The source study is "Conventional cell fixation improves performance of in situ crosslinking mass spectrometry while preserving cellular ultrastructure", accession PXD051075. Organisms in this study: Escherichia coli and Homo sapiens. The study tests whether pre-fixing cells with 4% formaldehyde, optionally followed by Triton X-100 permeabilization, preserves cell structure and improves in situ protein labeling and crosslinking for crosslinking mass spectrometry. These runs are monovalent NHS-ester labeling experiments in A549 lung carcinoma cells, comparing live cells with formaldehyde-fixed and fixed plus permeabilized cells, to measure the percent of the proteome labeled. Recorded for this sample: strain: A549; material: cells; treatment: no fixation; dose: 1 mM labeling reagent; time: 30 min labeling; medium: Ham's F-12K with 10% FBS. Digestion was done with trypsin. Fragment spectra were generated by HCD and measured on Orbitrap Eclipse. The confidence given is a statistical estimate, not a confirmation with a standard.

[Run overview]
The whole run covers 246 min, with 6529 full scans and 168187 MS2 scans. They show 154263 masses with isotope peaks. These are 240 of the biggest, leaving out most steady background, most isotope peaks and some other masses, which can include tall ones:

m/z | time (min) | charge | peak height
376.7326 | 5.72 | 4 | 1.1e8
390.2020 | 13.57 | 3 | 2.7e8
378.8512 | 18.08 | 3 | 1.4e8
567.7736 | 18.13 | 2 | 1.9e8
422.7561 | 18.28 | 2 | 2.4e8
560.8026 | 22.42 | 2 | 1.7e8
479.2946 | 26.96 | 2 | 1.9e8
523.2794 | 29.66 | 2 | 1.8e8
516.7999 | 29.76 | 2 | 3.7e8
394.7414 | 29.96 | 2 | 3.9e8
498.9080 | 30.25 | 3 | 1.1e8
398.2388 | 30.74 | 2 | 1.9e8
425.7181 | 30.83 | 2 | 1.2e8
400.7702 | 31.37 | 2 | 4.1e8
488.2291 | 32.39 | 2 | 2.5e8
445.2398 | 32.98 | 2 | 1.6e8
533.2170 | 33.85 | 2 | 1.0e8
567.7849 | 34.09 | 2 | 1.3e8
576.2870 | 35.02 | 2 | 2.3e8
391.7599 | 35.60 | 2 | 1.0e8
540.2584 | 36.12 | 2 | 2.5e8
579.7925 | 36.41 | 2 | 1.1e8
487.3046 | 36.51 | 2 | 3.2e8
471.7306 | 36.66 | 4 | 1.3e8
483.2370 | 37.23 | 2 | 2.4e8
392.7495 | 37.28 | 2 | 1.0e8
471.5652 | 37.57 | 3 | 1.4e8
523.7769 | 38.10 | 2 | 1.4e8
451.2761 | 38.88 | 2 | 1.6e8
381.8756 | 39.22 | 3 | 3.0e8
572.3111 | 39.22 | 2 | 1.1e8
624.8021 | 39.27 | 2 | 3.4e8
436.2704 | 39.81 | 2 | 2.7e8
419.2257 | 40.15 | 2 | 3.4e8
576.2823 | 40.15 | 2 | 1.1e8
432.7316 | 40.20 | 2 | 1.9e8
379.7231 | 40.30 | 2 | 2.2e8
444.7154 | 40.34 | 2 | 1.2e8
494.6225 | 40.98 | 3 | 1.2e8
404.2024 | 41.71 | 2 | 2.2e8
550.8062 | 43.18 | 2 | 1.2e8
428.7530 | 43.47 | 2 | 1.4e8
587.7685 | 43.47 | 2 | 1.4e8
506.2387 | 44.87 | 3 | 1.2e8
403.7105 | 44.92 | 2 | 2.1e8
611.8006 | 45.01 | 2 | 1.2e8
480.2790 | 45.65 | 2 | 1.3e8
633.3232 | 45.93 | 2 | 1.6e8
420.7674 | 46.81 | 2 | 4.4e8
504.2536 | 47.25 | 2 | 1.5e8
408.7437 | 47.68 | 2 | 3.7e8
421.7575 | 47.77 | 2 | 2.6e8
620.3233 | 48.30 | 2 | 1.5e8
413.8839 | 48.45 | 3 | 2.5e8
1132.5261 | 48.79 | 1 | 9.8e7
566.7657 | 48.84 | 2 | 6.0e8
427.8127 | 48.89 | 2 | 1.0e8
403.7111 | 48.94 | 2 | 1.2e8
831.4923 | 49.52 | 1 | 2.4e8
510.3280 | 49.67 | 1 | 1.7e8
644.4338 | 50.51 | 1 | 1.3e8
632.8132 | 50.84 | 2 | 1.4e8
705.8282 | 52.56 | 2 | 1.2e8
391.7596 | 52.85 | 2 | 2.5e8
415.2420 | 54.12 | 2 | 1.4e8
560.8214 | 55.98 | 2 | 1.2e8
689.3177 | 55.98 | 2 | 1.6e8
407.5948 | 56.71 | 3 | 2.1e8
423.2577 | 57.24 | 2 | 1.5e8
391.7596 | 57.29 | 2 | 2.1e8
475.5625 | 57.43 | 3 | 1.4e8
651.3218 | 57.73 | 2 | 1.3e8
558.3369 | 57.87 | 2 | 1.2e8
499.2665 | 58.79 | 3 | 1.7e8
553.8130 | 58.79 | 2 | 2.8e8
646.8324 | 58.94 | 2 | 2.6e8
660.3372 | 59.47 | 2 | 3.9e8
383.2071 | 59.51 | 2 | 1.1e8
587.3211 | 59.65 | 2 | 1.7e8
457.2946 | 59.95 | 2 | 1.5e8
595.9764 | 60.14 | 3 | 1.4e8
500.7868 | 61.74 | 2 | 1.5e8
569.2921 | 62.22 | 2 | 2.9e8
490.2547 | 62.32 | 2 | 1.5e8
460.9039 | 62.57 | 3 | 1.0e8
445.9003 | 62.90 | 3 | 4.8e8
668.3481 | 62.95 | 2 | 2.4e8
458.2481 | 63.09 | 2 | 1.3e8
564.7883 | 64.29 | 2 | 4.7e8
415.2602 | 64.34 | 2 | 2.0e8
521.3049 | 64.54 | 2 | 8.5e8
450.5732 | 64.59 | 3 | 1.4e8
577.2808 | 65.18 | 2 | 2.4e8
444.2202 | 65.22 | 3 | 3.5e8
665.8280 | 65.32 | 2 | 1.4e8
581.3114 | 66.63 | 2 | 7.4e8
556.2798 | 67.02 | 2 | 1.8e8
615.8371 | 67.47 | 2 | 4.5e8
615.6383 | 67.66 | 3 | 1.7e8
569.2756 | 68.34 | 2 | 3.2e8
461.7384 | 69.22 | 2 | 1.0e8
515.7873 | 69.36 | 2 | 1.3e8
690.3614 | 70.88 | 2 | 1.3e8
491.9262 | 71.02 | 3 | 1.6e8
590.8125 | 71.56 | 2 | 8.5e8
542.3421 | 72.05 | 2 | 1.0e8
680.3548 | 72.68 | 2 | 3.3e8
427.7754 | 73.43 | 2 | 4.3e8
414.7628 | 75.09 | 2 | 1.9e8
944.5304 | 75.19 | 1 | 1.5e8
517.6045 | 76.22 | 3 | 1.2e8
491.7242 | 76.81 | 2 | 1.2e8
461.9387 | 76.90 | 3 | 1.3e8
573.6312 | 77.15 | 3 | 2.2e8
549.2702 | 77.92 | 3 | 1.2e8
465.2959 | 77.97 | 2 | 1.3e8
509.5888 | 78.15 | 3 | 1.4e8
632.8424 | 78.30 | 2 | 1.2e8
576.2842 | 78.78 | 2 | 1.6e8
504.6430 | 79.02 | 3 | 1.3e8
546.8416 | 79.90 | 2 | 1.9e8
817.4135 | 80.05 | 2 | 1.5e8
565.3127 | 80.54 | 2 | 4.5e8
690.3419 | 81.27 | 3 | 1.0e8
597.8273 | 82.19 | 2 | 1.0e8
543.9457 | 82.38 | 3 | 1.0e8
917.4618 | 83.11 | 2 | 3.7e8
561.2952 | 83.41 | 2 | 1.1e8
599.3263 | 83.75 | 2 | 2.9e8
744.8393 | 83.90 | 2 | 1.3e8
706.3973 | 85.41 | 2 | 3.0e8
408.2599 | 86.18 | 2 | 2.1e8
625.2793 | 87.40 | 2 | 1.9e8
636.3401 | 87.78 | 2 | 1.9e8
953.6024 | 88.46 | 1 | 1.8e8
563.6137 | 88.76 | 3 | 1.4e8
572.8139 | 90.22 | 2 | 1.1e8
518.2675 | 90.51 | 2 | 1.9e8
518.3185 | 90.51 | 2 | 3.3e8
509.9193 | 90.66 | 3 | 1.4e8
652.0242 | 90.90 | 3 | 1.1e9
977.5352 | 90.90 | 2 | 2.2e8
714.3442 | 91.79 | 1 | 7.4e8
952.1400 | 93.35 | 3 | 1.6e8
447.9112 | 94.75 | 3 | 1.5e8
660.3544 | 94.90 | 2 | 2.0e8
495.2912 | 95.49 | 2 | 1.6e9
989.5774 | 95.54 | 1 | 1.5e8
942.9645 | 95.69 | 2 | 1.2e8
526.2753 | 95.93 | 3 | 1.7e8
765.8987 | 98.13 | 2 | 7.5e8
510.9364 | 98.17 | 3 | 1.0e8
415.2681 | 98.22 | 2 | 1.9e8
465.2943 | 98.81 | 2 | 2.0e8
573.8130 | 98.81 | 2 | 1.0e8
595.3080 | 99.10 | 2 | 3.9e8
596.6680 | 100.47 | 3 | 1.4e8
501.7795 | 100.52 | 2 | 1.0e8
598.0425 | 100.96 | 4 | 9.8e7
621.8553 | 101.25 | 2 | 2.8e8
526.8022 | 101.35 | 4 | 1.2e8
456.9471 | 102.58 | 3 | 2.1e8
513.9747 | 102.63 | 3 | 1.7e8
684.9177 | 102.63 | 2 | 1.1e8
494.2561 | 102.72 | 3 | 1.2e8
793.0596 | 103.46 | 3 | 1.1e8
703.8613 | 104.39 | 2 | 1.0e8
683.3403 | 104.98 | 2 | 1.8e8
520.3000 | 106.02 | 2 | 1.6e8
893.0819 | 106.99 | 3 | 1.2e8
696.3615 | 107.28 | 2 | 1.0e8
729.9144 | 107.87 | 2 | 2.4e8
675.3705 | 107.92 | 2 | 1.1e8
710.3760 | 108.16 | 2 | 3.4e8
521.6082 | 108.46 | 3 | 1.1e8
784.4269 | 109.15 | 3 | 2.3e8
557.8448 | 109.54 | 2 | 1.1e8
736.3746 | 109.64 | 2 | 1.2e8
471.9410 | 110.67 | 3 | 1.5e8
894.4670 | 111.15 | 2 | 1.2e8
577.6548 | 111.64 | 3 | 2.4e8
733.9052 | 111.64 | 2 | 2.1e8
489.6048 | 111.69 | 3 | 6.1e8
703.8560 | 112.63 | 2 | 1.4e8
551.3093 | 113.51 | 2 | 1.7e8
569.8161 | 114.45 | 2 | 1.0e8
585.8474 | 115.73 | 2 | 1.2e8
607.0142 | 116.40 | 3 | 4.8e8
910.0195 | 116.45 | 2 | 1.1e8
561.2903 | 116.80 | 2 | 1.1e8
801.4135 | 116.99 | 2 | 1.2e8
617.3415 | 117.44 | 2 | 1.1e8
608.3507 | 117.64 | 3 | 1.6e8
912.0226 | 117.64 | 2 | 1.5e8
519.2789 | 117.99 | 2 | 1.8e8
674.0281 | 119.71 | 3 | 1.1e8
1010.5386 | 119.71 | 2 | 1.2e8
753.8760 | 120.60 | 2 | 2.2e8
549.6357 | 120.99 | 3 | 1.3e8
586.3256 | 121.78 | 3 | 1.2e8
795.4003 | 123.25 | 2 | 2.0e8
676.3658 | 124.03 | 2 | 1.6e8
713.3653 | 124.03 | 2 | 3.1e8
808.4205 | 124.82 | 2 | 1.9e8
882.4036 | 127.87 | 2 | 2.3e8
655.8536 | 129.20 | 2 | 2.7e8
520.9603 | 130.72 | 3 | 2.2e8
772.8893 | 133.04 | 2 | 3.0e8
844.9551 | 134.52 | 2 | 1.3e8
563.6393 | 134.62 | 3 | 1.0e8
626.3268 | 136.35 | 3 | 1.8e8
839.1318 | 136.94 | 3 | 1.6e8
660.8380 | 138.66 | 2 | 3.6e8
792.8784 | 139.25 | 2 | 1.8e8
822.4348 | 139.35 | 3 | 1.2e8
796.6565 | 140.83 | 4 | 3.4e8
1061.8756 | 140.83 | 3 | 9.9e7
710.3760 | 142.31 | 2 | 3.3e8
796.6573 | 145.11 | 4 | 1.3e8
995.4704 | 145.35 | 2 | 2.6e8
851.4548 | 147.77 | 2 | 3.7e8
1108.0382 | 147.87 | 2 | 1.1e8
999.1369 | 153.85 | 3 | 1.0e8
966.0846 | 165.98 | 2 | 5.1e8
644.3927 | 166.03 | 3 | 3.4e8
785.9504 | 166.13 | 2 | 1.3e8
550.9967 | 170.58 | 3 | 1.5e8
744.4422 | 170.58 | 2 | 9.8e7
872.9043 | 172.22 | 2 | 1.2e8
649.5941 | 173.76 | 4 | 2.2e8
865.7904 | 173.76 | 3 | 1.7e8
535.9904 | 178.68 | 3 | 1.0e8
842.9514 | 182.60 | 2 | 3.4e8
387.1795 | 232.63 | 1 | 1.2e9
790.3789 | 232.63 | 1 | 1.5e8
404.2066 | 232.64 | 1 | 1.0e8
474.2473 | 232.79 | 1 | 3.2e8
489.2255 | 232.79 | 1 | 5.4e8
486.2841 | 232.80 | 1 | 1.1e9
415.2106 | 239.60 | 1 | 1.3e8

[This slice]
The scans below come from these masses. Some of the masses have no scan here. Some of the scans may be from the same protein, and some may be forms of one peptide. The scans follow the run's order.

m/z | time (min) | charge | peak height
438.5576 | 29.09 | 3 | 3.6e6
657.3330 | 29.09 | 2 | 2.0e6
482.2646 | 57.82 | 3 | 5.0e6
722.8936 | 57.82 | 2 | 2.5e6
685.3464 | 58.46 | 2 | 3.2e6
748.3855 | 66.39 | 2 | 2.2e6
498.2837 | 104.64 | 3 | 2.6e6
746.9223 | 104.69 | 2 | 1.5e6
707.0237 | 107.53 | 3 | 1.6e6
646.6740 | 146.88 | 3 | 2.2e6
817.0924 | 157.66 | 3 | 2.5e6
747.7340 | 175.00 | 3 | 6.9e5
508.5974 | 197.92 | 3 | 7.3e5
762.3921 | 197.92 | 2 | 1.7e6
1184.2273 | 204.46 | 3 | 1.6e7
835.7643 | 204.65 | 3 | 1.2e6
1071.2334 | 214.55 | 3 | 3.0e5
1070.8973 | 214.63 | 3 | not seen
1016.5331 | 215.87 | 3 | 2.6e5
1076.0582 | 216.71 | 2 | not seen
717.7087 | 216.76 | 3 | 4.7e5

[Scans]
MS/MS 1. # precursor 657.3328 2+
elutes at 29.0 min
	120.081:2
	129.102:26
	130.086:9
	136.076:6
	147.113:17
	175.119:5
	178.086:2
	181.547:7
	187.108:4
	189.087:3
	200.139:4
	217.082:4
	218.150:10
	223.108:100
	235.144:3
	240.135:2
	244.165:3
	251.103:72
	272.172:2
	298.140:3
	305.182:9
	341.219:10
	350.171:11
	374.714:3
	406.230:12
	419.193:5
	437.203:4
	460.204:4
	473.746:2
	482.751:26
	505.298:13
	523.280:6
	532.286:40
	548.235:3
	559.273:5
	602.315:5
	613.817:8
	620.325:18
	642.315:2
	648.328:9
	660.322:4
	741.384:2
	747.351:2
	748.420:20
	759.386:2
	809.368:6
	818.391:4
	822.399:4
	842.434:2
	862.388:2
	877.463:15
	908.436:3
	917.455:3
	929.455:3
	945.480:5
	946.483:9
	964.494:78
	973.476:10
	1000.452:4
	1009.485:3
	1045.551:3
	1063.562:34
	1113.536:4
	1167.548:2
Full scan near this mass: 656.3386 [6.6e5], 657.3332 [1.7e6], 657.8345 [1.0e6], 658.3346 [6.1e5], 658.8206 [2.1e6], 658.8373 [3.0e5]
Plausible peptides:
  SYVSEKDVTSAK | 99%
From: Leucine-rich PPR motif-containing protein, mitochondrial (LRPPRC, P42704)
Peak labels: 129.10 = y1-H2O, 130.09 = y1-NH3, 136.08 = immonium Y, 147.11 = y1, 187.11 = VS internal, 189.09 = TS internal, 200.14 = y2-H2O, 217.08 = SE internal, 218.15 = y2, 223.11 = a2, 251.10 = b2, 305.18 = y3, 350.17 = b3, 374.71 = y7^2, 406.23 = y4, 419.19 = b4-H2O, 437.20 = b4, 460.20 = SEKD internal, 473.75 = y9-H2O^2, 482.75 = y9^2, 505.30 = y5, 523.28 = y10-H2O^2, 532.29 = y10^2, 548.24 = b5-H2O, 602.32 = y6-H2O, 613.82 = y11^2, 620.33 = y6, 648.33 = parent-H2O^2, 748.42 = y7, 809.37 = b7, 877.46 = y8, 908.44 = b8, 946.48 = y9-H2O, 964.49 = y9, 1009.49 = b9, 1045.55 = y10-H2O, 1063.56 = y10, 1167.55 = b11

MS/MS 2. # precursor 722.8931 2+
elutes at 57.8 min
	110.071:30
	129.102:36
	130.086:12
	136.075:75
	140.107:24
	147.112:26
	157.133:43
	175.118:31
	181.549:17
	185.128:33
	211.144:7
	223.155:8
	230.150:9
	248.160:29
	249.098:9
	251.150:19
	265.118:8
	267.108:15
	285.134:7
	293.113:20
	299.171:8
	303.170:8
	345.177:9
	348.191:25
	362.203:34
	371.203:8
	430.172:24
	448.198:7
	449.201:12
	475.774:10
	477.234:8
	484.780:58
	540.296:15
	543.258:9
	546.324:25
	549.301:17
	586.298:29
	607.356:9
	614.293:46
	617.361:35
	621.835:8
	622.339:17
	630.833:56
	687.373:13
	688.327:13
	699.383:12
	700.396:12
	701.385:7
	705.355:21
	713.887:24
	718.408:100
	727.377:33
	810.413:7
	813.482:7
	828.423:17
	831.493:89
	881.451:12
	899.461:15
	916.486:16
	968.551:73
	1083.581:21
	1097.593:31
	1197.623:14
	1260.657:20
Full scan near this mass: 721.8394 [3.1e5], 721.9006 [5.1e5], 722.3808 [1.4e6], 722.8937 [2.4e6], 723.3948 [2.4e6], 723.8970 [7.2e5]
Plausible peptides:
  ALYEHLTAK(prop)NTK | 90%
From: Leucine-rich PPR motif-containing protein, mitochondrial (LRPPRC, P42704)
Peak labels: 110.07 = immonium H, 129.10 = y1-H2O, 130.09 = y1-NH3, 136.08 = immonium Y, 147.11 = y1, 157.13 = a2, 185.13 = b2, 223.16 = HL-CO internal, 230.15 = y2-H2O, 248.16 = y2, 249.10 = EH-H2O internal, 251.15 = HL internal, 265.12 = YE-CO internal, 267.11 = EH internal, 293.11 = YE internal, 299.17 = K(prop)N internal, 345.18 = y3-NH3, 348.19 = b3, 362.20 = y3, 430.17 = YEH internal, 475.77 = y8-H2O^2, 477.23 = b4, 484.78 = y8^2, 540.30 = y9-H2O^2, 543.26 = LYEH internal, 546.32 = y4, 549.30 = y9^2, 586.30 = a5, 614.29 = b5, 617.36 = y5, 630.83 = y10^2, 687.37 = y11^2, 699.38 = a6, 700.40 = y6-H2O, 701.39 = y6-NH3, 713.89 = parent-H2O^2, 718.41 = y6, 727.38 = b6, 810.41 = b7-H2O, 813.48 = y7-H2O, 828.42 = b7, 831.49 = y7, 881.45 = b8-H2O, 899.46 = b8, 968.55 = y8, 1083.58 = b9, 1097.59 = y9, 1197.62 = b10, 1260.66 = y10

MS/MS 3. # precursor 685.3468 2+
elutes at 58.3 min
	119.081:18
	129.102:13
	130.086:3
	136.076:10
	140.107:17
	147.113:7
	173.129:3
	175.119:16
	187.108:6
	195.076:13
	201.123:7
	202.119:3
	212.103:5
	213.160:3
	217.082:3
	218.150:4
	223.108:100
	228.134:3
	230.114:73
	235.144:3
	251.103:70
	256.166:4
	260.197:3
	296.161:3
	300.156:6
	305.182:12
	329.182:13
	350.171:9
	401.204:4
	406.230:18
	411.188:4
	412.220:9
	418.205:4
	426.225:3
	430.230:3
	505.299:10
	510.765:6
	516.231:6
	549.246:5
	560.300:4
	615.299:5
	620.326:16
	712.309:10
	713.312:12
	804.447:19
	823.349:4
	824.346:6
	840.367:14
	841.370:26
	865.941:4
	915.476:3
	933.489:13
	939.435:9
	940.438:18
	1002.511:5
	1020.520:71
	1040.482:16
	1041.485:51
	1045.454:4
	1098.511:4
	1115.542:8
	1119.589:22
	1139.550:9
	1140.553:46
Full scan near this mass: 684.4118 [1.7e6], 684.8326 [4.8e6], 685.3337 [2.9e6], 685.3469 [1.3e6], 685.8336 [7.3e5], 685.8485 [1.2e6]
Against scan 1, the neutral mass is about 56.03 Da heavier. Recurring here: scan 1's b2, b3, y1, y2, y3, y4, y5 and y6. Moved by the same mass, divided by the ion's charge: scan 1's y7 to 804.45, y8 to 933.49, y9 to 1020.52, y9^2 to 510.77, y10 to 1119.59.
Plausible peptides:
  SYVSEK(prop)DVTSAK | 90%
From: Leucine-rich PPR motif-containing protein, mitochondrial (LRPPRC, P42704)
Peak labels: 129.10 = y1-H2O, 130.09 = y1-NH3, 136.08 = immonium Y, 147.11 = y1, 187.11 = VS internal, 201.12 = y2-NH3, 217.08 = SE internal, 218.15 = y2, 223.11 = a2, 251.10 = b2, 300.16 = K(prop)D internal, 305.18 = y3, 350.17 = b3, 401.20 = SEK(prop) internal, 406.23 = y4, 505.30 = y5, 510.77 = y9^2, 516.23 = SEK(prop)D internal, 560.30 = y10^2, 620.33 = y6, 804.45 = y7, 915.48 = y8-H2O, 933.49 = y8, 1002.51 = y9-H2O, 1020.52 = y9, 1119.59 = y10

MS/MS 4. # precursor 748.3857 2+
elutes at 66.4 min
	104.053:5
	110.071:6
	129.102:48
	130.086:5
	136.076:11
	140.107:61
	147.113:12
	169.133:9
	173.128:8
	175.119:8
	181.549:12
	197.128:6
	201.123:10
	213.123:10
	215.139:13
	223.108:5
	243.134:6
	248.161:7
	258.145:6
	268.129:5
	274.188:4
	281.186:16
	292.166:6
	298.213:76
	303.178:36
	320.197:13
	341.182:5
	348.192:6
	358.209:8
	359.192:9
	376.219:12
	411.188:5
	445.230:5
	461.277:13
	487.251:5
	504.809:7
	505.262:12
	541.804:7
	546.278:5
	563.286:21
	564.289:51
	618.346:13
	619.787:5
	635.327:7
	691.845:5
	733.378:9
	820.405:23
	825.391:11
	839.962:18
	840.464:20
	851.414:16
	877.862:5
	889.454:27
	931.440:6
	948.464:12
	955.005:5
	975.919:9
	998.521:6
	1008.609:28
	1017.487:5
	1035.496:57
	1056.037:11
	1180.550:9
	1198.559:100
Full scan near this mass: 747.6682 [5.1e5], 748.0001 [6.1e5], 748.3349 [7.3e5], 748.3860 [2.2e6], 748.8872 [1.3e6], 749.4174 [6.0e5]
Plausible peptides:
  LK(prop)YSQSDLEQTK | 90%
From: Structural maintenance of chromosomes protein 1A (SMC1A, Q14683)
Peak labels: 129.10 = y1-H2O, 130.09 = y1-NH3, 136.08 = immonium Y, 147.11 = y1, 215.14 = LE-CO internal, 243.13 = LE internal, 248.16 = y2, 281.19 = b2-NH3, 298.21 = b2, 320.20 = K(prop)Y-CO internal, 348.19 = K(prop)Y internal, 358.21 = y3-H2O, 359.19 = y3-NH3, 376.22 = y3, 461.28 = b3, 487.25 = y4-H2O, 505.26 = y4, 563.29 = K(prop)YSQ internal, 618.35 = y5, 691.85 = y11^2, 733.38 = y6, 820.41 = y7, 931.44 = y8-NH3, 948.46 = y8, 1017.49 = y9-H2O, 1035.50 = y9, 1180.55 = y10-H2O, 1198.56 = y10

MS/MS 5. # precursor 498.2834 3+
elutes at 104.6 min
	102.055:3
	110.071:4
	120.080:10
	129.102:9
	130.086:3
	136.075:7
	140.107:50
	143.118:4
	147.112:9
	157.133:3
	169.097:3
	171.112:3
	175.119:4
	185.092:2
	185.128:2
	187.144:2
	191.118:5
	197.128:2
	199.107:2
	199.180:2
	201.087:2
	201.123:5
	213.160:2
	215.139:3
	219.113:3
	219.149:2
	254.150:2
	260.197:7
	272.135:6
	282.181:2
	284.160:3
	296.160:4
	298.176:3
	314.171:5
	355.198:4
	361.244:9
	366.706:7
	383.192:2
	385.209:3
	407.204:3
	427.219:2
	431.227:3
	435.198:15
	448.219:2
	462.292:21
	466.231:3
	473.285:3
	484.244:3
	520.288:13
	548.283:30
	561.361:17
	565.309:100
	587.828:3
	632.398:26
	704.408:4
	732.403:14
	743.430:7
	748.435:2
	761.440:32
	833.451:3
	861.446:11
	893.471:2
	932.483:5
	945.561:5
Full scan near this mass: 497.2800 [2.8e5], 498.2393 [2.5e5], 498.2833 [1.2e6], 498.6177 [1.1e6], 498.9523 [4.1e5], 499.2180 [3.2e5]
Plausible peptides:
  RDYLK(prop)EAVTTLK | 90%
From: Leucine-rich PPR motif-containing protein, mitochondrial (LRPPRC, P42704)
Peak labels: 102.06 = immonium E, 129.10 = y1-H2O, 130.09 = y1-NH3, 136.08 = immonium Y, 143.12 = AV-CO internal, 147.11 = y1, 171.11 = AV internal, 187.14 = TL-CO internal, 197.13 = TL-H2O internal, 201.09 = EA internal, 201.12 = VT internal, 215.14 = TL internal, 260.20 = y2, 272.14 = b2, 296.16 = K(prop)E-H2O internal, 314.17 = K(prop)E internal, 361.24 = y3, 366.71 = b5^2, 385.21 = K(prop)EA internal, 407.20 = a3, 431.23 = b6^2, 435.20 = b3, 462.29 = y4, 473.29 = y8^2, 520.29 = a4, 548.28 = b4, 561.36 = y5, 632.40 = y6, 704.41 = a5, 732.40 = b5, 743.43 = y7-H2O, 761.44 = y7, 833.45 = a6, 861.45 = b6, 932.48 = b7, 945.56 = y8

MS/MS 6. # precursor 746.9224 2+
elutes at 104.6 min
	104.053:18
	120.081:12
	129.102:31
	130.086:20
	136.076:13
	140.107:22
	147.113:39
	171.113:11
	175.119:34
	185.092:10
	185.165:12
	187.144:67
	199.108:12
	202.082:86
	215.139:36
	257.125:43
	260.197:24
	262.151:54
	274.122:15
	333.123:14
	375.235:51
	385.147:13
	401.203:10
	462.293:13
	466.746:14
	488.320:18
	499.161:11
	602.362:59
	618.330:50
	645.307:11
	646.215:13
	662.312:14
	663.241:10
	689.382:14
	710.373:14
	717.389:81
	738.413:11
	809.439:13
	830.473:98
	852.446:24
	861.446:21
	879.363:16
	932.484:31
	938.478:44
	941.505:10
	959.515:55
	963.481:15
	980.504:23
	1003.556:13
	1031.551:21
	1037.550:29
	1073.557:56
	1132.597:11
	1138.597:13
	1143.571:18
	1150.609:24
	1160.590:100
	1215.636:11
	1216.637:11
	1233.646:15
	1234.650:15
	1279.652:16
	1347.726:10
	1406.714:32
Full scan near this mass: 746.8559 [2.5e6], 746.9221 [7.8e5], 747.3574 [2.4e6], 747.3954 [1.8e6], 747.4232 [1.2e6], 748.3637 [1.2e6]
Same neutral mass as scan 5, at another charge and at about the same time. Shared peaks include that scan's b6, b7, y1, y2 and y4.
Plausible peptides:
  RDYLK(prop)EAVTTLK | 80%
  none of these | 20%
From: Leucine-rich PPR motif-containing protein, mitochondrial (LRPPRC, P42704), if the peptide is right
Peak labels: 129.10 = y1-H2O, 130.09 = y1-NH3, 136.08 = immonium Y, 147.11 = y1, 260.20 = y2, 462.29 = y4, 466.75 = b7^2, 738.41 = parent-NH3^2, 861.45 = b6, 932.48 = b7, 1003.56 = a8, 1031.55 = b8, 1132.60 = b9, 1215.64 = b10-H2O, 1216.64 = b10-H2O iso1, 1233.65 = b10, 1234.65 = b10 iso1

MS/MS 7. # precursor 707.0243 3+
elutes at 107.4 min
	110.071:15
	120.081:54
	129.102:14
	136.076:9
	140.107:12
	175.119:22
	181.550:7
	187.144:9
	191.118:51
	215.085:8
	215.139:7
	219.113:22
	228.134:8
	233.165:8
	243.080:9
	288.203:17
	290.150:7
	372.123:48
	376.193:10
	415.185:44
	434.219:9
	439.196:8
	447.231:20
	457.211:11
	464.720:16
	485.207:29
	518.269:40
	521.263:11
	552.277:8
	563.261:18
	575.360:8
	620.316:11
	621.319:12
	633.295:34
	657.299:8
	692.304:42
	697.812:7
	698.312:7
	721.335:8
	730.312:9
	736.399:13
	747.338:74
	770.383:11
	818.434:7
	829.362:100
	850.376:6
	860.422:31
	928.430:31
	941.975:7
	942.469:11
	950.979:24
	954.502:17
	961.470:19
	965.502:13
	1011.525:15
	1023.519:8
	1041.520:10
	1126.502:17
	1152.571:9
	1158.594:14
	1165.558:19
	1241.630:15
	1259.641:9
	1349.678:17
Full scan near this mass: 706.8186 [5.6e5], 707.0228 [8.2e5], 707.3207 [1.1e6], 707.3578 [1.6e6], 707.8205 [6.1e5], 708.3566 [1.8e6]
Plausible peptides:
  AFAETHIK(prop)GFTLNDAANSR | 90%
From: Leucine-rich PPR motif-containing protein, mitochondrial (LRPPRC, P42704)
Peak labels: 110.07 = immonium H, 120.08 = immonium F, 175.12 = y1, 187.14 = TL-CO internal, 191.12 = a2, 215.14 = TL internal, 219.11 = b2, 228.13 = LN internal, 290.15 = b3, 376.19 = y3, 439.20 = AETH internal, 447.23 = y4, 518.27 = y5, 621.32 = b11-H2O^2, 633.30 = y6, 657.30 = b6, 730.31 = y7-NH3, 747.34 = y7, 770.38 = b7, 860.42 = y8, 941.98 = y17-H2O^2, 942.47 = y17-NH3^2, 950.98 = y17^2, 954.50 = b8, 961.47 = y9, 1011.53 = b9, 1158.59 = b10, 1165.56 = y11, 1241.63 = b11-H2O, 1259.64 = b11, 1349.68 = y12

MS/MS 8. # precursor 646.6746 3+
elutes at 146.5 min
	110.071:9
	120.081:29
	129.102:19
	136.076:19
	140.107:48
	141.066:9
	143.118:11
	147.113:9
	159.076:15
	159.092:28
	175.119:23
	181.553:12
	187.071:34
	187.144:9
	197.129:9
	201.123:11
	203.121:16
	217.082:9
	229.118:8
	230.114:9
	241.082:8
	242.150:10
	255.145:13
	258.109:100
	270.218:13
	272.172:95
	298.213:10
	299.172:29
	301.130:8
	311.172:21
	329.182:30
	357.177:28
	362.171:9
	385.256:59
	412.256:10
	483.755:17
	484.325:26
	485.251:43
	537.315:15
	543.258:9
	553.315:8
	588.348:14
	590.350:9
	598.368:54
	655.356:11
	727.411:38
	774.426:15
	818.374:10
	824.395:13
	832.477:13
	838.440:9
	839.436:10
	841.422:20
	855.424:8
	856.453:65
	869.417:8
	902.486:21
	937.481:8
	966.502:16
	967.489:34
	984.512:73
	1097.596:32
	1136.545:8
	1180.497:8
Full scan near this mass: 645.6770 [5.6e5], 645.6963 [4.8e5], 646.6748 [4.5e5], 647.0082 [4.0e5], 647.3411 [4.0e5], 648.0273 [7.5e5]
Plausible peptides:
  ADAVWNK(prop)IQEENVIPR | 90%
From: Leucine-rich PPR motif-containing protein, mitochondrial (LRPPRC, P42704)
Peak labels: 159.08 = a2, 159.09 = immonium W, 175.12 = y1, 187.07 = b2, 230.11 = a3, 242.15 = IQ internal, 255.15 = y2-NH3, 258.11 = b3, 270.22 = K(prop)I-CO internal, 272.17 = y2, 298.21 = K(prop)I internal, 299.17 = NK(prop) internal, 301.13 = WN internal, 329.18 = a4, 357.18 = b4, 385.26 = y3, 412.26 = NK(prop)I internal, 483.76 = y8-H2O^2, 484.33 = y4, 485.25 = WNK(prop) internal, 543.26 = b5, 598.37 = y5, 727.41 = y6, 824.40 = b7-NH3, 838.44 = y7-H2O, 839.44 = y7-H2O iso1, 841.42 = b7, 856.45 = y7, 937.48 = b8-NH3, 966.50 = y8-H2O, 967.49 = y8-NH3, 984.51 = y8, 1097.60 = y9

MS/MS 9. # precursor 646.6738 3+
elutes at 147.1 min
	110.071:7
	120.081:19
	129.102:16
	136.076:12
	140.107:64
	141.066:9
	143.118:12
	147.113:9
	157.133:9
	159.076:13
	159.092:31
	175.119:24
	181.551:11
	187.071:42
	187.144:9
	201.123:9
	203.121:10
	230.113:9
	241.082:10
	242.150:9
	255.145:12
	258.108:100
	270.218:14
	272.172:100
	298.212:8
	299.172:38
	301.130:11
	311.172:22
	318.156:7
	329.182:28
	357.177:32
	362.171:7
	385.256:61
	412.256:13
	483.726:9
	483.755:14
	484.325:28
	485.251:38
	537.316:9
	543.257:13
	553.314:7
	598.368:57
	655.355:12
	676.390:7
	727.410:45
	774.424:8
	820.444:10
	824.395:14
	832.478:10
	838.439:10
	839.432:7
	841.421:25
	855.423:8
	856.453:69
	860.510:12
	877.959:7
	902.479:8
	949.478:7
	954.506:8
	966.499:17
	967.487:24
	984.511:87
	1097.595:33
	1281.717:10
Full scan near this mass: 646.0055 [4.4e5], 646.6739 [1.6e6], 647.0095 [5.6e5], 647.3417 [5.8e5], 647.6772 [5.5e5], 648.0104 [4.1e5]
The same precursor as scan 8. Recurring here: that scan's y2, y3, y4, y5, y6, y7, y8 and y9.
Plausible peptides:
  ADAVWNK(prop)IQEENVIPR | 90%
From: Leucine-rich PPR motif-containing protein, mitochondrial (LRPPRC, P42704)
Peak labels: 159.08 = a2, 159.09 = immonium W, 175.12 = y1, 187.07 = b2, 230.11 = a3, 242.15 = IQ internal, 255.15 = y2-NH3, 258.11 = b3, 270.22 = K(prop)I-CO internal, 272.17 = y2, 298.21 = K(prop)I internal, 299.17 = NK(prop) internal, 301.13 = WN internal, 329.18 = a4, 357.18 = b4, 385.26 = y3, 412.26 = NK(prop)I internal, 483.76 = y8-H2O^2, 484.33 = y4, 485.25 = WNK(prop) internal, 543.26 = b5, 598.37 = y5, 727.41 = y6, 824.40 = b7-NH3, 838.44 = y7-H2O, 839.43 = y7-NH3, 841.42 = b7, 856.45 = y7, 954.51 = b8, 966.50 = y8-H2O, 967.49 = y8-NH3, 984.51 = y8, 1097.60 = y9, 1281.72 = y10

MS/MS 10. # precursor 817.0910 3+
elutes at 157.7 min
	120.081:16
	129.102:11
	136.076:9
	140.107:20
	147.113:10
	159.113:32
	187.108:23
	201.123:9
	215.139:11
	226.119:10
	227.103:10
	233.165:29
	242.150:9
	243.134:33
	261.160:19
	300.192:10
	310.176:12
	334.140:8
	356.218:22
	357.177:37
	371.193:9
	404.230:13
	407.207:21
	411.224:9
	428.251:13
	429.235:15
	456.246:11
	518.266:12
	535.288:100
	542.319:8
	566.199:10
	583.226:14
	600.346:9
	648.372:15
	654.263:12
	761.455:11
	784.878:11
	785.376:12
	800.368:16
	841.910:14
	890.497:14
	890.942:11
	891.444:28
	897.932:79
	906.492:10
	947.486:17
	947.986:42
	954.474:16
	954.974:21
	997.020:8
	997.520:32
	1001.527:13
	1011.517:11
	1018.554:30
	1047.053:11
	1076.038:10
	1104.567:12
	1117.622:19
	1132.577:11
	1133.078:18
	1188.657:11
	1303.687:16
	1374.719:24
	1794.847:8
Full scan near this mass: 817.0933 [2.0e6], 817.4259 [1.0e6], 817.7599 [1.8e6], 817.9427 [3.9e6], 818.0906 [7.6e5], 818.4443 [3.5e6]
Plausible peptides:
  SVLELIPELNEKEEAYNSLMK | 90%
From: Leucine-rich PPR motif-containing protein, mitochondrial (LRPPRC, P42704)
Peak labels: 129.10 = y1-H2O, 136.08 = immonium Y, 147.11 = y1, 159.11 = a2, 187.11 = b2, 300.19 = b3, 411.22 = b4-H2O, 429.24 = b4, 542.32 = b5, 784.88 = y13^2, 785.38 = y13^2 iso1, 897.93 = y15^2, 954.47 = y16^2, 954.97 = y16^2 iso1, 1794.85 = y15

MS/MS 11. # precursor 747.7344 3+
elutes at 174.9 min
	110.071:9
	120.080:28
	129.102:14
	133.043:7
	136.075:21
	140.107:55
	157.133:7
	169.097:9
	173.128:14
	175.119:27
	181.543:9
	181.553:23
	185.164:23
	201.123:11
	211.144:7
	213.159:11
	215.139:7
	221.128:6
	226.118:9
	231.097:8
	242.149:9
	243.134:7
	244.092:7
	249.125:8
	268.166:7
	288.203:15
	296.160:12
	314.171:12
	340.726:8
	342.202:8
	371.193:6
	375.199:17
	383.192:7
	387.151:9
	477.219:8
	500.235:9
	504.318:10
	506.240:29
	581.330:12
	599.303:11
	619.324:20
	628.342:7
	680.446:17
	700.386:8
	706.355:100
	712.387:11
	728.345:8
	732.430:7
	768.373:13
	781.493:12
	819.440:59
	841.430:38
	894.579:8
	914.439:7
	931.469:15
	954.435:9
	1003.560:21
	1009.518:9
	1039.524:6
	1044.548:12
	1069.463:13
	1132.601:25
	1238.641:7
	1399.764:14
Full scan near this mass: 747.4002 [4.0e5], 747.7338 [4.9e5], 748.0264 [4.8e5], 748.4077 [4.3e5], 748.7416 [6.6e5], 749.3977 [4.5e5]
Plausible peptides:
  VIEEQLEPAVEK(prop)ISIMAER as its M+1 isotope | 90%
From: Leucine-rich PPR motif-containing protein, mitochondrial (LRPPRC, P42704)
Peak labels: 169.10 = PA internal, 173.13 = IS-CO internal, 175.12 = y1, 185.16 = a2, 201.12 = IS internal, 213.16 = b2, 215.14 = IE-CO internal, 242.15 = QL internal, 243.13 = IE internal, 268.17 = PAV internal, 296.16 = EK(prop)-H2O internal, 314.17 = EK(prop) internal, 342.20 = b3, 371.19 = EQL internal, 375.20 = y3, 387.15 = EEQ internal, 500.24 = IEEQ internal, 506.24 = y4, 581.33 = PAVEK(prop) internal, 599.30 = b5, 619.32 = y5, 700.39 = y12^2, 706.36 = y6, 712.39 = b6, 819.44 = y7, 841.43 = b7, 1003.56 = y8, 1009.52 = b9, 1132.60 = y9, 1399.76 = y12

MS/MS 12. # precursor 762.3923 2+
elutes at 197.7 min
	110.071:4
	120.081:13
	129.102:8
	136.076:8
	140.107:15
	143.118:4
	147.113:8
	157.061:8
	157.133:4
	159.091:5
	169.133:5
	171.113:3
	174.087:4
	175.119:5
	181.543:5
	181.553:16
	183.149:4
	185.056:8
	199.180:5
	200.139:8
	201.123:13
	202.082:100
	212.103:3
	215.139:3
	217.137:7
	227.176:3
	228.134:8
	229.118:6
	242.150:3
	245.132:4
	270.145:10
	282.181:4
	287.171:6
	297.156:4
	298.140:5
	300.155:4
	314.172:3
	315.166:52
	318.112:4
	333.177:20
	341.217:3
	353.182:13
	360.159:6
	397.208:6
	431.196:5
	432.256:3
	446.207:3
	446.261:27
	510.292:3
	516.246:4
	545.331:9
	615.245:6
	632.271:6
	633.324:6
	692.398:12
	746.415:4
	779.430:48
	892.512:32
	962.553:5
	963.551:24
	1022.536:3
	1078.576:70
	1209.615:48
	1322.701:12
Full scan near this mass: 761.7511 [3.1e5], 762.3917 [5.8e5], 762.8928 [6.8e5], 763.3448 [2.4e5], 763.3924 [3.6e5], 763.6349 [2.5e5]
Plausible peptides:
  SNLMDAISFVLGEK | 99%
From: Structural maintenance of chromosomes protein 1A (SMC1A, Q14683)
Peak labels: 120.08 = immonium F, 129.10 = y1-H2O, 143.12 = LG-CO internal, 147.11 = y1, 171.11 = LG internal, 174.09 = a2, 185.06 = b2-NH3, 200.14 = NL-CO internal, 201.12 = IS internal, 202.08 = b2, 217.14 = LM-CO internal, 228.13 = NL internal, 245.13 = LM internal, 287.17 = a3, 297.16 = b3-H2O, 298.14 = b3-NH3, 300.16 = DAI internal, 315.17 = b3, 318.11 = MDA internal, 333.18 = y3, 360.16 = LMD internal, 431.20 = LMDA internal, 446.21 = b4, 446.26 = y4, 545.33 = y5, 615.25 = b6-NH3, 632.27 = b6, 692.40 = y6, 779.43 = y7, 892.51 = y8, 963.55 = y9, 1078.58 = y10, 1209.62 = y11, 1322.70 = y12

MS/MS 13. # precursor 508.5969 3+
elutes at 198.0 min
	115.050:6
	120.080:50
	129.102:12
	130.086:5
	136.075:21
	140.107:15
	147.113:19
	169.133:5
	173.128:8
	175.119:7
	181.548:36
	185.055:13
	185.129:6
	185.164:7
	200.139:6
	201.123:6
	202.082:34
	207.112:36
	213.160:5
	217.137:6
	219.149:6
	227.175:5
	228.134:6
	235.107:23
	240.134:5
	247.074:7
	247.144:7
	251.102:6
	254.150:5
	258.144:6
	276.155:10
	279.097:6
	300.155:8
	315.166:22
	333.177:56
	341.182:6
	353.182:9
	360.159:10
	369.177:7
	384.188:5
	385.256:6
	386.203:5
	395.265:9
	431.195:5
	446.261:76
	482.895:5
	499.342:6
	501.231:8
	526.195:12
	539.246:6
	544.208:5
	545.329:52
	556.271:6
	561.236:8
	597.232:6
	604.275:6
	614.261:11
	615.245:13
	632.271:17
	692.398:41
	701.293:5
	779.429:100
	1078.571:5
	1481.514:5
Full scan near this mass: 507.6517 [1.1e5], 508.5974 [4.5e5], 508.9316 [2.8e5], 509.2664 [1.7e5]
The same neutral mass as scan 12, in a different charge state and at about the same time. Recurring here: scan 12's b6, y1, y3, y4, y5, y6, y7 and y10.
Plausible peptides:
  SNLMDAISFVLGEK | 99%
From: Structural maintenance of chromosomes protein 1A (SMC1A, Q14683)
Peak labels: 120.08 = immonium F, 129.10 = y1-H2O, 130.09 = y1-NH3, 147.11 = y1, 173.13 = IS-CO internal, 185.06 = b2-NH3, 185.13 = AI internal, 185.16 = VL-CO internal, 200.14 = NL-CO internal, 201.12 = IS internal, 202.08 = b2, 207.11 = SF-CO internal, 213.16 = VL internal, 219.15 = FV-CO internal, 228.13 = NL internal, 235.11 = SF internal, 247.07 = MD internal, 247.14 = FV internal, 258.14 = y2-H2O, 276.16 = y2, 300.16 = DAI internal, 315.17 = b3, 333.18 = y3, 360.16 = LMD internal, 431.20 = LMDA internal, 446.26 = y4, 544.21 = b5-NH3, 545.33 = y5, 561.24 = b5, 604.28 = a6, 614.26 = b6-H2O, 615.25 = b6-NH3, 632.27 = b6, 692.40 = y6, 779.43 = y7, 1078.57 = y10

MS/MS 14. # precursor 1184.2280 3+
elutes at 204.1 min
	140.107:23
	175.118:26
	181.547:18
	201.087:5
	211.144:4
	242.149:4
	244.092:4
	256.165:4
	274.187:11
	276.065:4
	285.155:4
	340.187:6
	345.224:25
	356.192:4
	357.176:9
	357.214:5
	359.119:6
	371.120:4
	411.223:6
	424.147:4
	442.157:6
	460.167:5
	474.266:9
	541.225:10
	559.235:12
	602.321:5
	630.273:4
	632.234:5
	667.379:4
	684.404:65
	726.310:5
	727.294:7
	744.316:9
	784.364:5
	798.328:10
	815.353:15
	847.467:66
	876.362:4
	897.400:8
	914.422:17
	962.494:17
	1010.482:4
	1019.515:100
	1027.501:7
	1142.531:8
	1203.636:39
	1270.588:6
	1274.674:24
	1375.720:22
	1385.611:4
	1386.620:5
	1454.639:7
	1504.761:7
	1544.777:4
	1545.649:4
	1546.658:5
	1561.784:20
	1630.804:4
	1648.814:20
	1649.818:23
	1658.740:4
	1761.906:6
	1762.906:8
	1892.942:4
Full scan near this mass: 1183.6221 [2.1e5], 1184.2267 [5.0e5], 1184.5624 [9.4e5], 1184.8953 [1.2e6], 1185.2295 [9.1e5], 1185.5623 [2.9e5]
Plausible peptides: no confident match

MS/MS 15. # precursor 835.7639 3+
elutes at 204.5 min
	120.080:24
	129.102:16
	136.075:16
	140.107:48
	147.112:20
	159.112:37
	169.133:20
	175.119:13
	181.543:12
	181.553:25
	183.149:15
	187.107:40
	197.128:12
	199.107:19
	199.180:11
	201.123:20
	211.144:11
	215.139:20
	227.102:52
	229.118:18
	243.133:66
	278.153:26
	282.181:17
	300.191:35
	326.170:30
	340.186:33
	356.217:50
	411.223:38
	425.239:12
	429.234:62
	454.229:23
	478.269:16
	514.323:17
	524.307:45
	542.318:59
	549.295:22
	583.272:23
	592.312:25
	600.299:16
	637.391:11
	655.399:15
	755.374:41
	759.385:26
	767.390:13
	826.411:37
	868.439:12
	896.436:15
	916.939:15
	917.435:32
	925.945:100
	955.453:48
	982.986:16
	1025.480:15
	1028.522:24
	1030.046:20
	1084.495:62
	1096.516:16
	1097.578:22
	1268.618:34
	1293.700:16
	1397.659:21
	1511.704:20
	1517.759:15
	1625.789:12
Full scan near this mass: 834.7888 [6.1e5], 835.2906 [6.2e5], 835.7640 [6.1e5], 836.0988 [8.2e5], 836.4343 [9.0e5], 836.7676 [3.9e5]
Relative to scan 10, the neutral mass is about 56.02 Da heavier. The peaks in common include that scan's b2, b3, b4, b5 and y1. Shifted by that mass, divided by the ion's charge: scan 10's y15^2 to 925.95.
Plausible peptides:
  SVLELIPELNEK(prop)EEAYNSLMK | 90%
From: Leucine-rich PPR motif-containing protein, mitochondrial (LRPPRC, P42704)
Peak labels: 129.10 = y1-H2O, 136.08 = immonium Y, 147.11 = y1, 159.11 = a2, 183.15 = IP-CO internal, 187.11 = b2, 199.11 = PE-CO internal, 201.12 = SL internal, 211.14 = IP internal, 215.14 = LE-CO internal, 227.10 = PE internal, 243.13 = LE internal, 278.15 = y2, 282.18 = b3-H2O, 300.19 = b3, 340.19 = IPE internal, 356.22 = LEL internal, 411.22 = b4-H2O, 429.23 = b4, 454.23 = PELN internal, 478.27 = y4, 514.32 = a5, 524.31 = b5-H2O, 542.32 = b5, 583.27 = PELNE internal, 592.31 = y5, 637.39 = b6-H2O, 655.40 = b6, 755.37 = y6, 767.39 = PELNEK(prop) internal, 826.41 = y7, 916.94 = y15-H2O^2, 917.44 = y15-NH3^2, 925.95 = y15^2, 955.45 = y8, 1084.50 = y9, 1268.62 = y10, 1397.66 = y11, 1511.70 = y12

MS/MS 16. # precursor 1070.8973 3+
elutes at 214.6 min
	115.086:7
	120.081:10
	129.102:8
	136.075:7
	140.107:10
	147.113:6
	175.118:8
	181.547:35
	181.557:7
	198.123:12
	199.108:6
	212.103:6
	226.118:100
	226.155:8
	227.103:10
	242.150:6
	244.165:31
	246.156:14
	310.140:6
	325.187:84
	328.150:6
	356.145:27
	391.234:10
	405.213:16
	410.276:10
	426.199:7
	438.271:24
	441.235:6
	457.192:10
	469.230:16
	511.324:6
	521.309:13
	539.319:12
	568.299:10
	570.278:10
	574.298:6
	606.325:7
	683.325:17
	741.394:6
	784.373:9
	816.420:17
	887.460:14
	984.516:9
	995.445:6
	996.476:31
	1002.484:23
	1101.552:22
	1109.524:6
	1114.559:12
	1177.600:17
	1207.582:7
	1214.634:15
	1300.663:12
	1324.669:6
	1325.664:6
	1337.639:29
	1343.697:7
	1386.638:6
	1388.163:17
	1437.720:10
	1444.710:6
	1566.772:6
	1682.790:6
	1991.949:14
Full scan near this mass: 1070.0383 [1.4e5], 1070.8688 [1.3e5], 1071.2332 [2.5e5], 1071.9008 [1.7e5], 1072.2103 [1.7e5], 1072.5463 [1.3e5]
Plausible peptides:
  LANQFAIYKPVTDFFLQLVDAGK(prop)VDDAR | 35%
  none of these | 65%
From: Leucine-rich PPR motif-containing protein, mitochondrial (LRPPRC, P42704), if the peptide is right
Peak labels: 120.08 = immonium F, 136.08 = immonium Y, 175.12 = y1, 246.16 = y2, 574.30 = b5, 741.39 = b7-NH3, 816.42 = y7, 887.46 = y8, 1002.48 = y9, 1101.55 = y10, 1214.63 = y11, 1325.66 = y12-NH3

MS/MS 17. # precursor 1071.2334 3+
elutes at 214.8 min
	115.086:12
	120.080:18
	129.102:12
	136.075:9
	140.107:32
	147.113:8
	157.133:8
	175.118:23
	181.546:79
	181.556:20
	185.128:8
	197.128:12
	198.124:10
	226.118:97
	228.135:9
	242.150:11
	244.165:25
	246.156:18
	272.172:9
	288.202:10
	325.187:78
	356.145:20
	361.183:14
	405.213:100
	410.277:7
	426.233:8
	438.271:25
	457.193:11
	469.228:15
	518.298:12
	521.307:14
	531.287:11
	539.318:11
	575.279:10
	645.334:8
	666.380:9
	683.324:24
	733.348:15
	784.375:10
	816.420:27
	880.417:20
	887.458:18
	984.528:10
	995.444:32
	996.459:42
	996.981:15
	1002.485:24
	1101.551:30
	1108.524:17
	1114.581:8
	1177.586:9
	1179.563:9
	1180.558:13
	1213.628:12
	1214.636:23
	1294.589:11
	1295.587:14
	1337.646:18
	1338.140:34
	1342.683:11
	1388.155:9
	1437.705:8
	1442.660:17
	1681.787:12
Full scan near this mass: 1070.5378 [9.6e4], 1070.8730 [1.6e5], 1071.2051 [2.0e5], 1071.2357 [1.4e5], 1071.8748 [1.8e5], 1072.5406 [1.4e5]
Plausible peptides:
  LANQFAIYKPVTDFFLQLVDAGK(prop)VDDAR as its M+1 isotope | 40%
  none of these | 60%
From: Leucine-rich PPR motif-containing protein, mitochondrial (LRPPRC, P42704), if the peptide is right
Peak labels: 120.08 = immonium F, 136.08 = immonium Y, 157.13 = a2, 175.12 = y1, 185.13 = b2, 246.16 = y2, 361.18 = y3, 575.28 = y5, 645.33 = b6, 816.42 = y7, 887.46 = y8, 1002.49 = y9, 1101.55 = y10, 1214.64 = y11, 1342.68 = y12

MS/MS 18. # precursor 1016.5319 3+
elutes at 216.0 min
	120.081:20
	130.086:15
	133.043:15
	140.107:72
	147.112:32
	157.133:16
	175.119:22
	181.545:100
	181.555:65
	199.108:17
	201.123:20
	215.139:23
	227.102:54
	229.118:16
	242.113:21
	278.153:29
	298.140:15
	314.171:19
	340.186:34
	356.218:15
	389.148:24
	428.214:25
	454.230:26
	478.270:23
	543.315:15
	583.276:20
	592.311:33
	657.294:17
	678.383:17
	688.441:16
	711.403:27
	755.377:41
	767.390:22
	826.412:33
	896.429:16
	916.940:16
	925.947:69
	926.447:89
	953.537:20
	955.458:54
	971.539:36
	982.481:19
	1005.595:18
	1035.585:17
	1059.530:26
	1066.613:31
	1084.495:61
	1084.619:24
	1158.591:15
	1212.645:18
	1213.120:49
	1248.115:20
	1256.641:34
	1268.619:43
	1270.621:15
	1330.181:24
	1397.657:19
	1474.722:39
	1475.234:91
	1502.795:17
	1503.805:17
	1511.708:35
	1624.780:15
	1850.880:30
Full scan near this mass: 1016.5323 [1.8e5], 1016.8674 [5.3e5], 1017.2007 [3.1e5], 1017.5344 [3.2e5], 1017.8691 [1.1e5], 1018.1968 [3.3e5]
Relative to scan 15, this peptide measures about 542.30 Da heavier. Shared peaks include scan 15's y6, y7, y8, y9, y10, y11, y12 and y15^2. Moved by the same mass: that scan's b4 to 971.54 (b9 here), b5 to 1084.62 (b10 here).
Plausible peptides:
  ASTVK(prop)SVLELIPELNEK(prop)EEAYNSLMK | 90%
From: Leucine-rich PPR motif-containing protein, mitochondrial (LRPPRC, P42704)
Peak labels: 130.09 = y1-NH3, 147.11 = y1, 242.11 = b3-H2O, 278.15 = y2, 340.19 = IPE internal, 356.22 = LEL internal, 428.21 = NEK(prop) internal, 454.23 = PELN internal, 478.27 = y4, 543.32 = b5, 583.28 = PELNE internal, 592.31 = y5, 711.40 = b7-H2O, 755.38 = y6, 767.39 = PELNEK(prop) internal, 826.41 = y7, 916.94 = y15-H2O^2, 925.95 = y15^2, 926.45 = y15^2 iso1, 953.54 = b9-H2O, 955.46 = y8, 971.54 = b9, 982.48 = y16^2, 1066.61 = b10-H2O, 1084.50 = y9, 1084.62 = b10, 1268.62 = y10, 1397.66 = y11, 1511.71 = y12, 1624.78 = y13, 1850.88 = y15

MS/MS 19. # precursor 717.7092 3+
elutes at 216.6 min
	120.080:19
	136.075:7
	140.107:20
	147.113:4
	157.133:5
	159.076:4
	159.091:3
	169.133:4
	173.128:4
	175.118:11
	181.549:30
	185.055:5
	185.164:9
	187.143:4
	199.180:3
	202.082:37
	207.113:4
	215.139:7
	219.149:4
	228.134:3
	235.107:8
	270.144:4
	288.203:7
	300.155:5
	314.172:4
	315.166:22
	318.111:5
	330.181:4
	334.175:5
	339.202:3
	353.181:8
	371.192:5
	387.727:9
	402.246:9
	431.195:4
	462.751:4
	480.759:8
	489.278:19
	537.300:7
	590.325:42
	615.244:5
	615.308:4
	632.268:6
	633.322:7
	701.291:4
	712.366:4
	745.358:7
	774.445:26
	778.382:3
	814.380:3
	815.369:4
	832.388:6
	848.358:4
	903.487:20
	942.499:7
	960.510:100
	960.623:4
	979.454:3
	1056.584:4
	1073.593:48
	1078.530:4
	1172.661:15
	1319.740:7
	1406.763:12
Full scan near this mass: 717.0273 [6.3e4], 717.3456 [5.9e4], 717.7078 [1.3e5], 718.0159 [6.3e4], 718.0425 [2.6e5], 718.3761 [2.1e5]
Compared with scan 12, this peptide measures about 627.34 Da heavier. Shared peaks include that scan's b2, b3 and b6. Shifted by that mass: that scan's y1 to 774.45 (y6 here), y3 to 960.51 (y8 here), y4 to 1073.59 (y9 here), y5 to 1172.66 (y10 here), y6 to 1319.74 (y11 here).
Plausible peptides:
  SNLMDAISFVLGEK(prop)TSNLR | 90%
From: Structural maintenance of chromosomes protein 1A (SMC1A, Q14683)
Peak labels: 120.08 = immonium F, 175.12 = y1, 185.06 = b2-NH3, 202.08 = b2, 207.11 = SF-CO internal, 228.13 = NL internal, 235.11 = SF internal, 288.20 = y2, 300.16 = DAI internal, 314.17 = EK(prop) internal, 315.17 = b3, 318.11 = MDA internal, 334.18 = SFV internal, 353.18 = GEK(prop)-H2O internal, 371.19 = GEK(prop) internal, 387.73 = y6^2, 402.25 = y3, 431.20 = LMDA internal, 480.76 = y8^2, 489.28 = y4, 537.30 = y9^2, 590.33 = y5, 615.24 = b6-NH3, 632.27 = b6, 745.36 = b7, 774.45 = y6, 814.38 = b8-H2O, 832.39 = b8, 903.49 = y7, 942.50 = y8-H2O, 960.51 = y8, 979.45 = b9, 1073.59 = y9, 1078.53 = b10, 1172.66 = y10, 1319.74 = y11, 1406.76 = y12

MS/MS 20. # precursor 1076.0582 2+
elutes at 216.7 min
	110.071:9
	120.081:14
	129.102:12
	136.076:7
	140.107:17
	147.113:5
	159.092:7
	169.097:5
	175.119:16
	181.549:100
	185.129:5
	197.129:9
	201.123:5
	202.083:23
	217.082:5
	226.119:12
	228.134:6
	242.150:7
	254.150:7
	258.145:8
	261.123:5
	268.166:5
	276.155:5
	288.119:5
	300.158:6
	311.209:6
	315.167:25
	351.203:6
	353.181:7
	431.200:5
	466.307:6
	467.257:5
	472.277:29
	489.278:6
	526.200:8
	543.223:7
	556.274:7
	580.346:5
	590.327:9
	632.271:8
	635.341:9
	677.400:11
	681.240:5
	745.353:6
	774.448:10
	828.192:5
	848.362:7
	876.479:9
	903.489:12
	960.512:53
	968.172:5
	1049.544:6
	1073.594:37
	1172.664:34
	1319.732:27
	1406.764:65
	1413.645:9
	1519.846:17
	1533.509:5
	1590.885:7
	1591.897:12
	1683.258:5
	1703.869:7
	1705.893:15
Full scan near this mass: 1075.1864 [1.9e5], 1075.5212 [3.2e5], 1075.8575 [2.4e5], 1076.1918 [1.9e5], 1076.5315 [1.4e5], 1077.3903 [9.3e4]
Same neutral mass as scan 19, at another charge and at about the same time. Recurring here: that scan's y5, y6, y7, y8, y9, y10, y11 and y12.
Plausible peptides:
  SNLMDAISFVLGEK(prop)TSNLR | 90%
From: Structural maintenance of chromosomes protein 1A (SMC1A, Q14683)
Peak labels: 120.08 = immonium F, 175.12 = y1, 185.13 = AI internal, 201.12 = IS internal, 202.08 = b2, 228.13 = NL internal, 300.16 = DAI internal, 315.17 = b3, 489.28 = y4, 543.22 = b5-H2O, 590.33 = y5, 632.27 = b6, 745.35 = b7, 774.45 = y6, 903.49 = y7, 960.51 = y8, 1073.59 = y9, 1172.66 = y10, 1319.73 = y11, 1406.76 = y12, 1519.85 = y13, 1590.89 = y14, 1591.90 = y14 iso1

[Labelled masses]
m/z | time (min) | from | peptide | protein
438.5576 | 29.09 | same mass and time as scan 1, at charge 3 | SYVSEKDVTSAK | LRPPRC
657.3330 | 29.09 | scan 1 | SYVSEKDVTSAK | LRPPRC
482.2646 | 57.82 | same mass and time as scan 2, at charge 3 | ALYEHLTAK(prop)NTK | LRPPRC
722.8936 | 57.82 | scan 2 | ALYEHLTAK(prop)NTK | LRPPRC
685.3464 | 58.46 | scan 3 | SYVSEK(prop)DVTSAK | LRPPRC
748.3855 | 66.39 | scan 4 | LK(prop)YSQSDLEQTK | SMC1A
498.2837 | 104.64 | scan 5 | RDYLK(prop)EAVTTLK | LRPPRC
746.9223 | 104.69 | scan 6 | RDYLK(prop)EAVTTLK (uncertain) | LRPPRC, if the peptide is right
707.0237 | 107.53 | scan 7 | AFAETHIK(prop)GFTLNDAANSR | LRPPRC
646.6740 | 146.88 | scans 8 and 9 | ADAVWNK(prop)IQEENVIPR | LRPPRC
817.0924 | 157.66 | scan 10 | SVLELIPELNEKEEAYNSLMK | LRPPRC
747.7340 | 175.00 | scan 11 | VIEEQLEPAVEK(prop)ISIMAER as its M+1 isotope | LRPPRC
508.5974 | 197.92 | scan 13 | SNLMDAISFVLGEK | SMC1A
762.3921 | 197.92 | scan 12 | SNLMDAISFVLGEK | SMC1A
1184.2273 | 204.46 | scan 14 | unlabelled | -
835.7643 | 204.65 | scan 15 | SVLELIPELNEK(prop)EEAYNSLMK | LRPPRC
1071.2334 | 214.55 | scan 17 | LANQFAIYKPVTDFFLQLVDAGK(prop)VDDAR as its M+1 isotope (only a guess) | LRPPRC, if the peptide is right
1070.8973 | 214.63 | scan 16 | LANQFAIYKPVTDFFLQLVDAGK(prop)VDDAR (only a guess) | LRPPRC, if the peptide is right
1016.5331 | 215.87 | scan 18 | ASTVK(prop)SVLELIPELNEK(prop)EEAYNSLMK | LRPPRC
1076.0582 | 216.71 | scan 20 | SNLMDAISFVLGEK(prop)TSNLR | SMC1A
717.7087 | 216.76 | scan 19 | SNLMDAISFVLGEK(prop)TSNLR | SMC1A

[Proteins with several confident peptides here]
- Scans 1, 2, 3, 5, 7, 8, 9, 10, 11, 15 and 18: 8 peptides of Leucine-rich PPR motif-containing protein, mitochondrial (LRPPRC, P42704). These scans cover residues 974-989, 1091-1109, 1117-1128, 1225-1243 and 1301-1350 of its 1394 residues. Scans 6, 16 and 17 may belong here too.
- Scans 4, 12, 13, 19 and 20: 3 peptides of Structural maintenance of chromosomes protein 1A (SMC1A, Q14683). These scans cover residues 39-57 and 712-723 of its 1233 residues.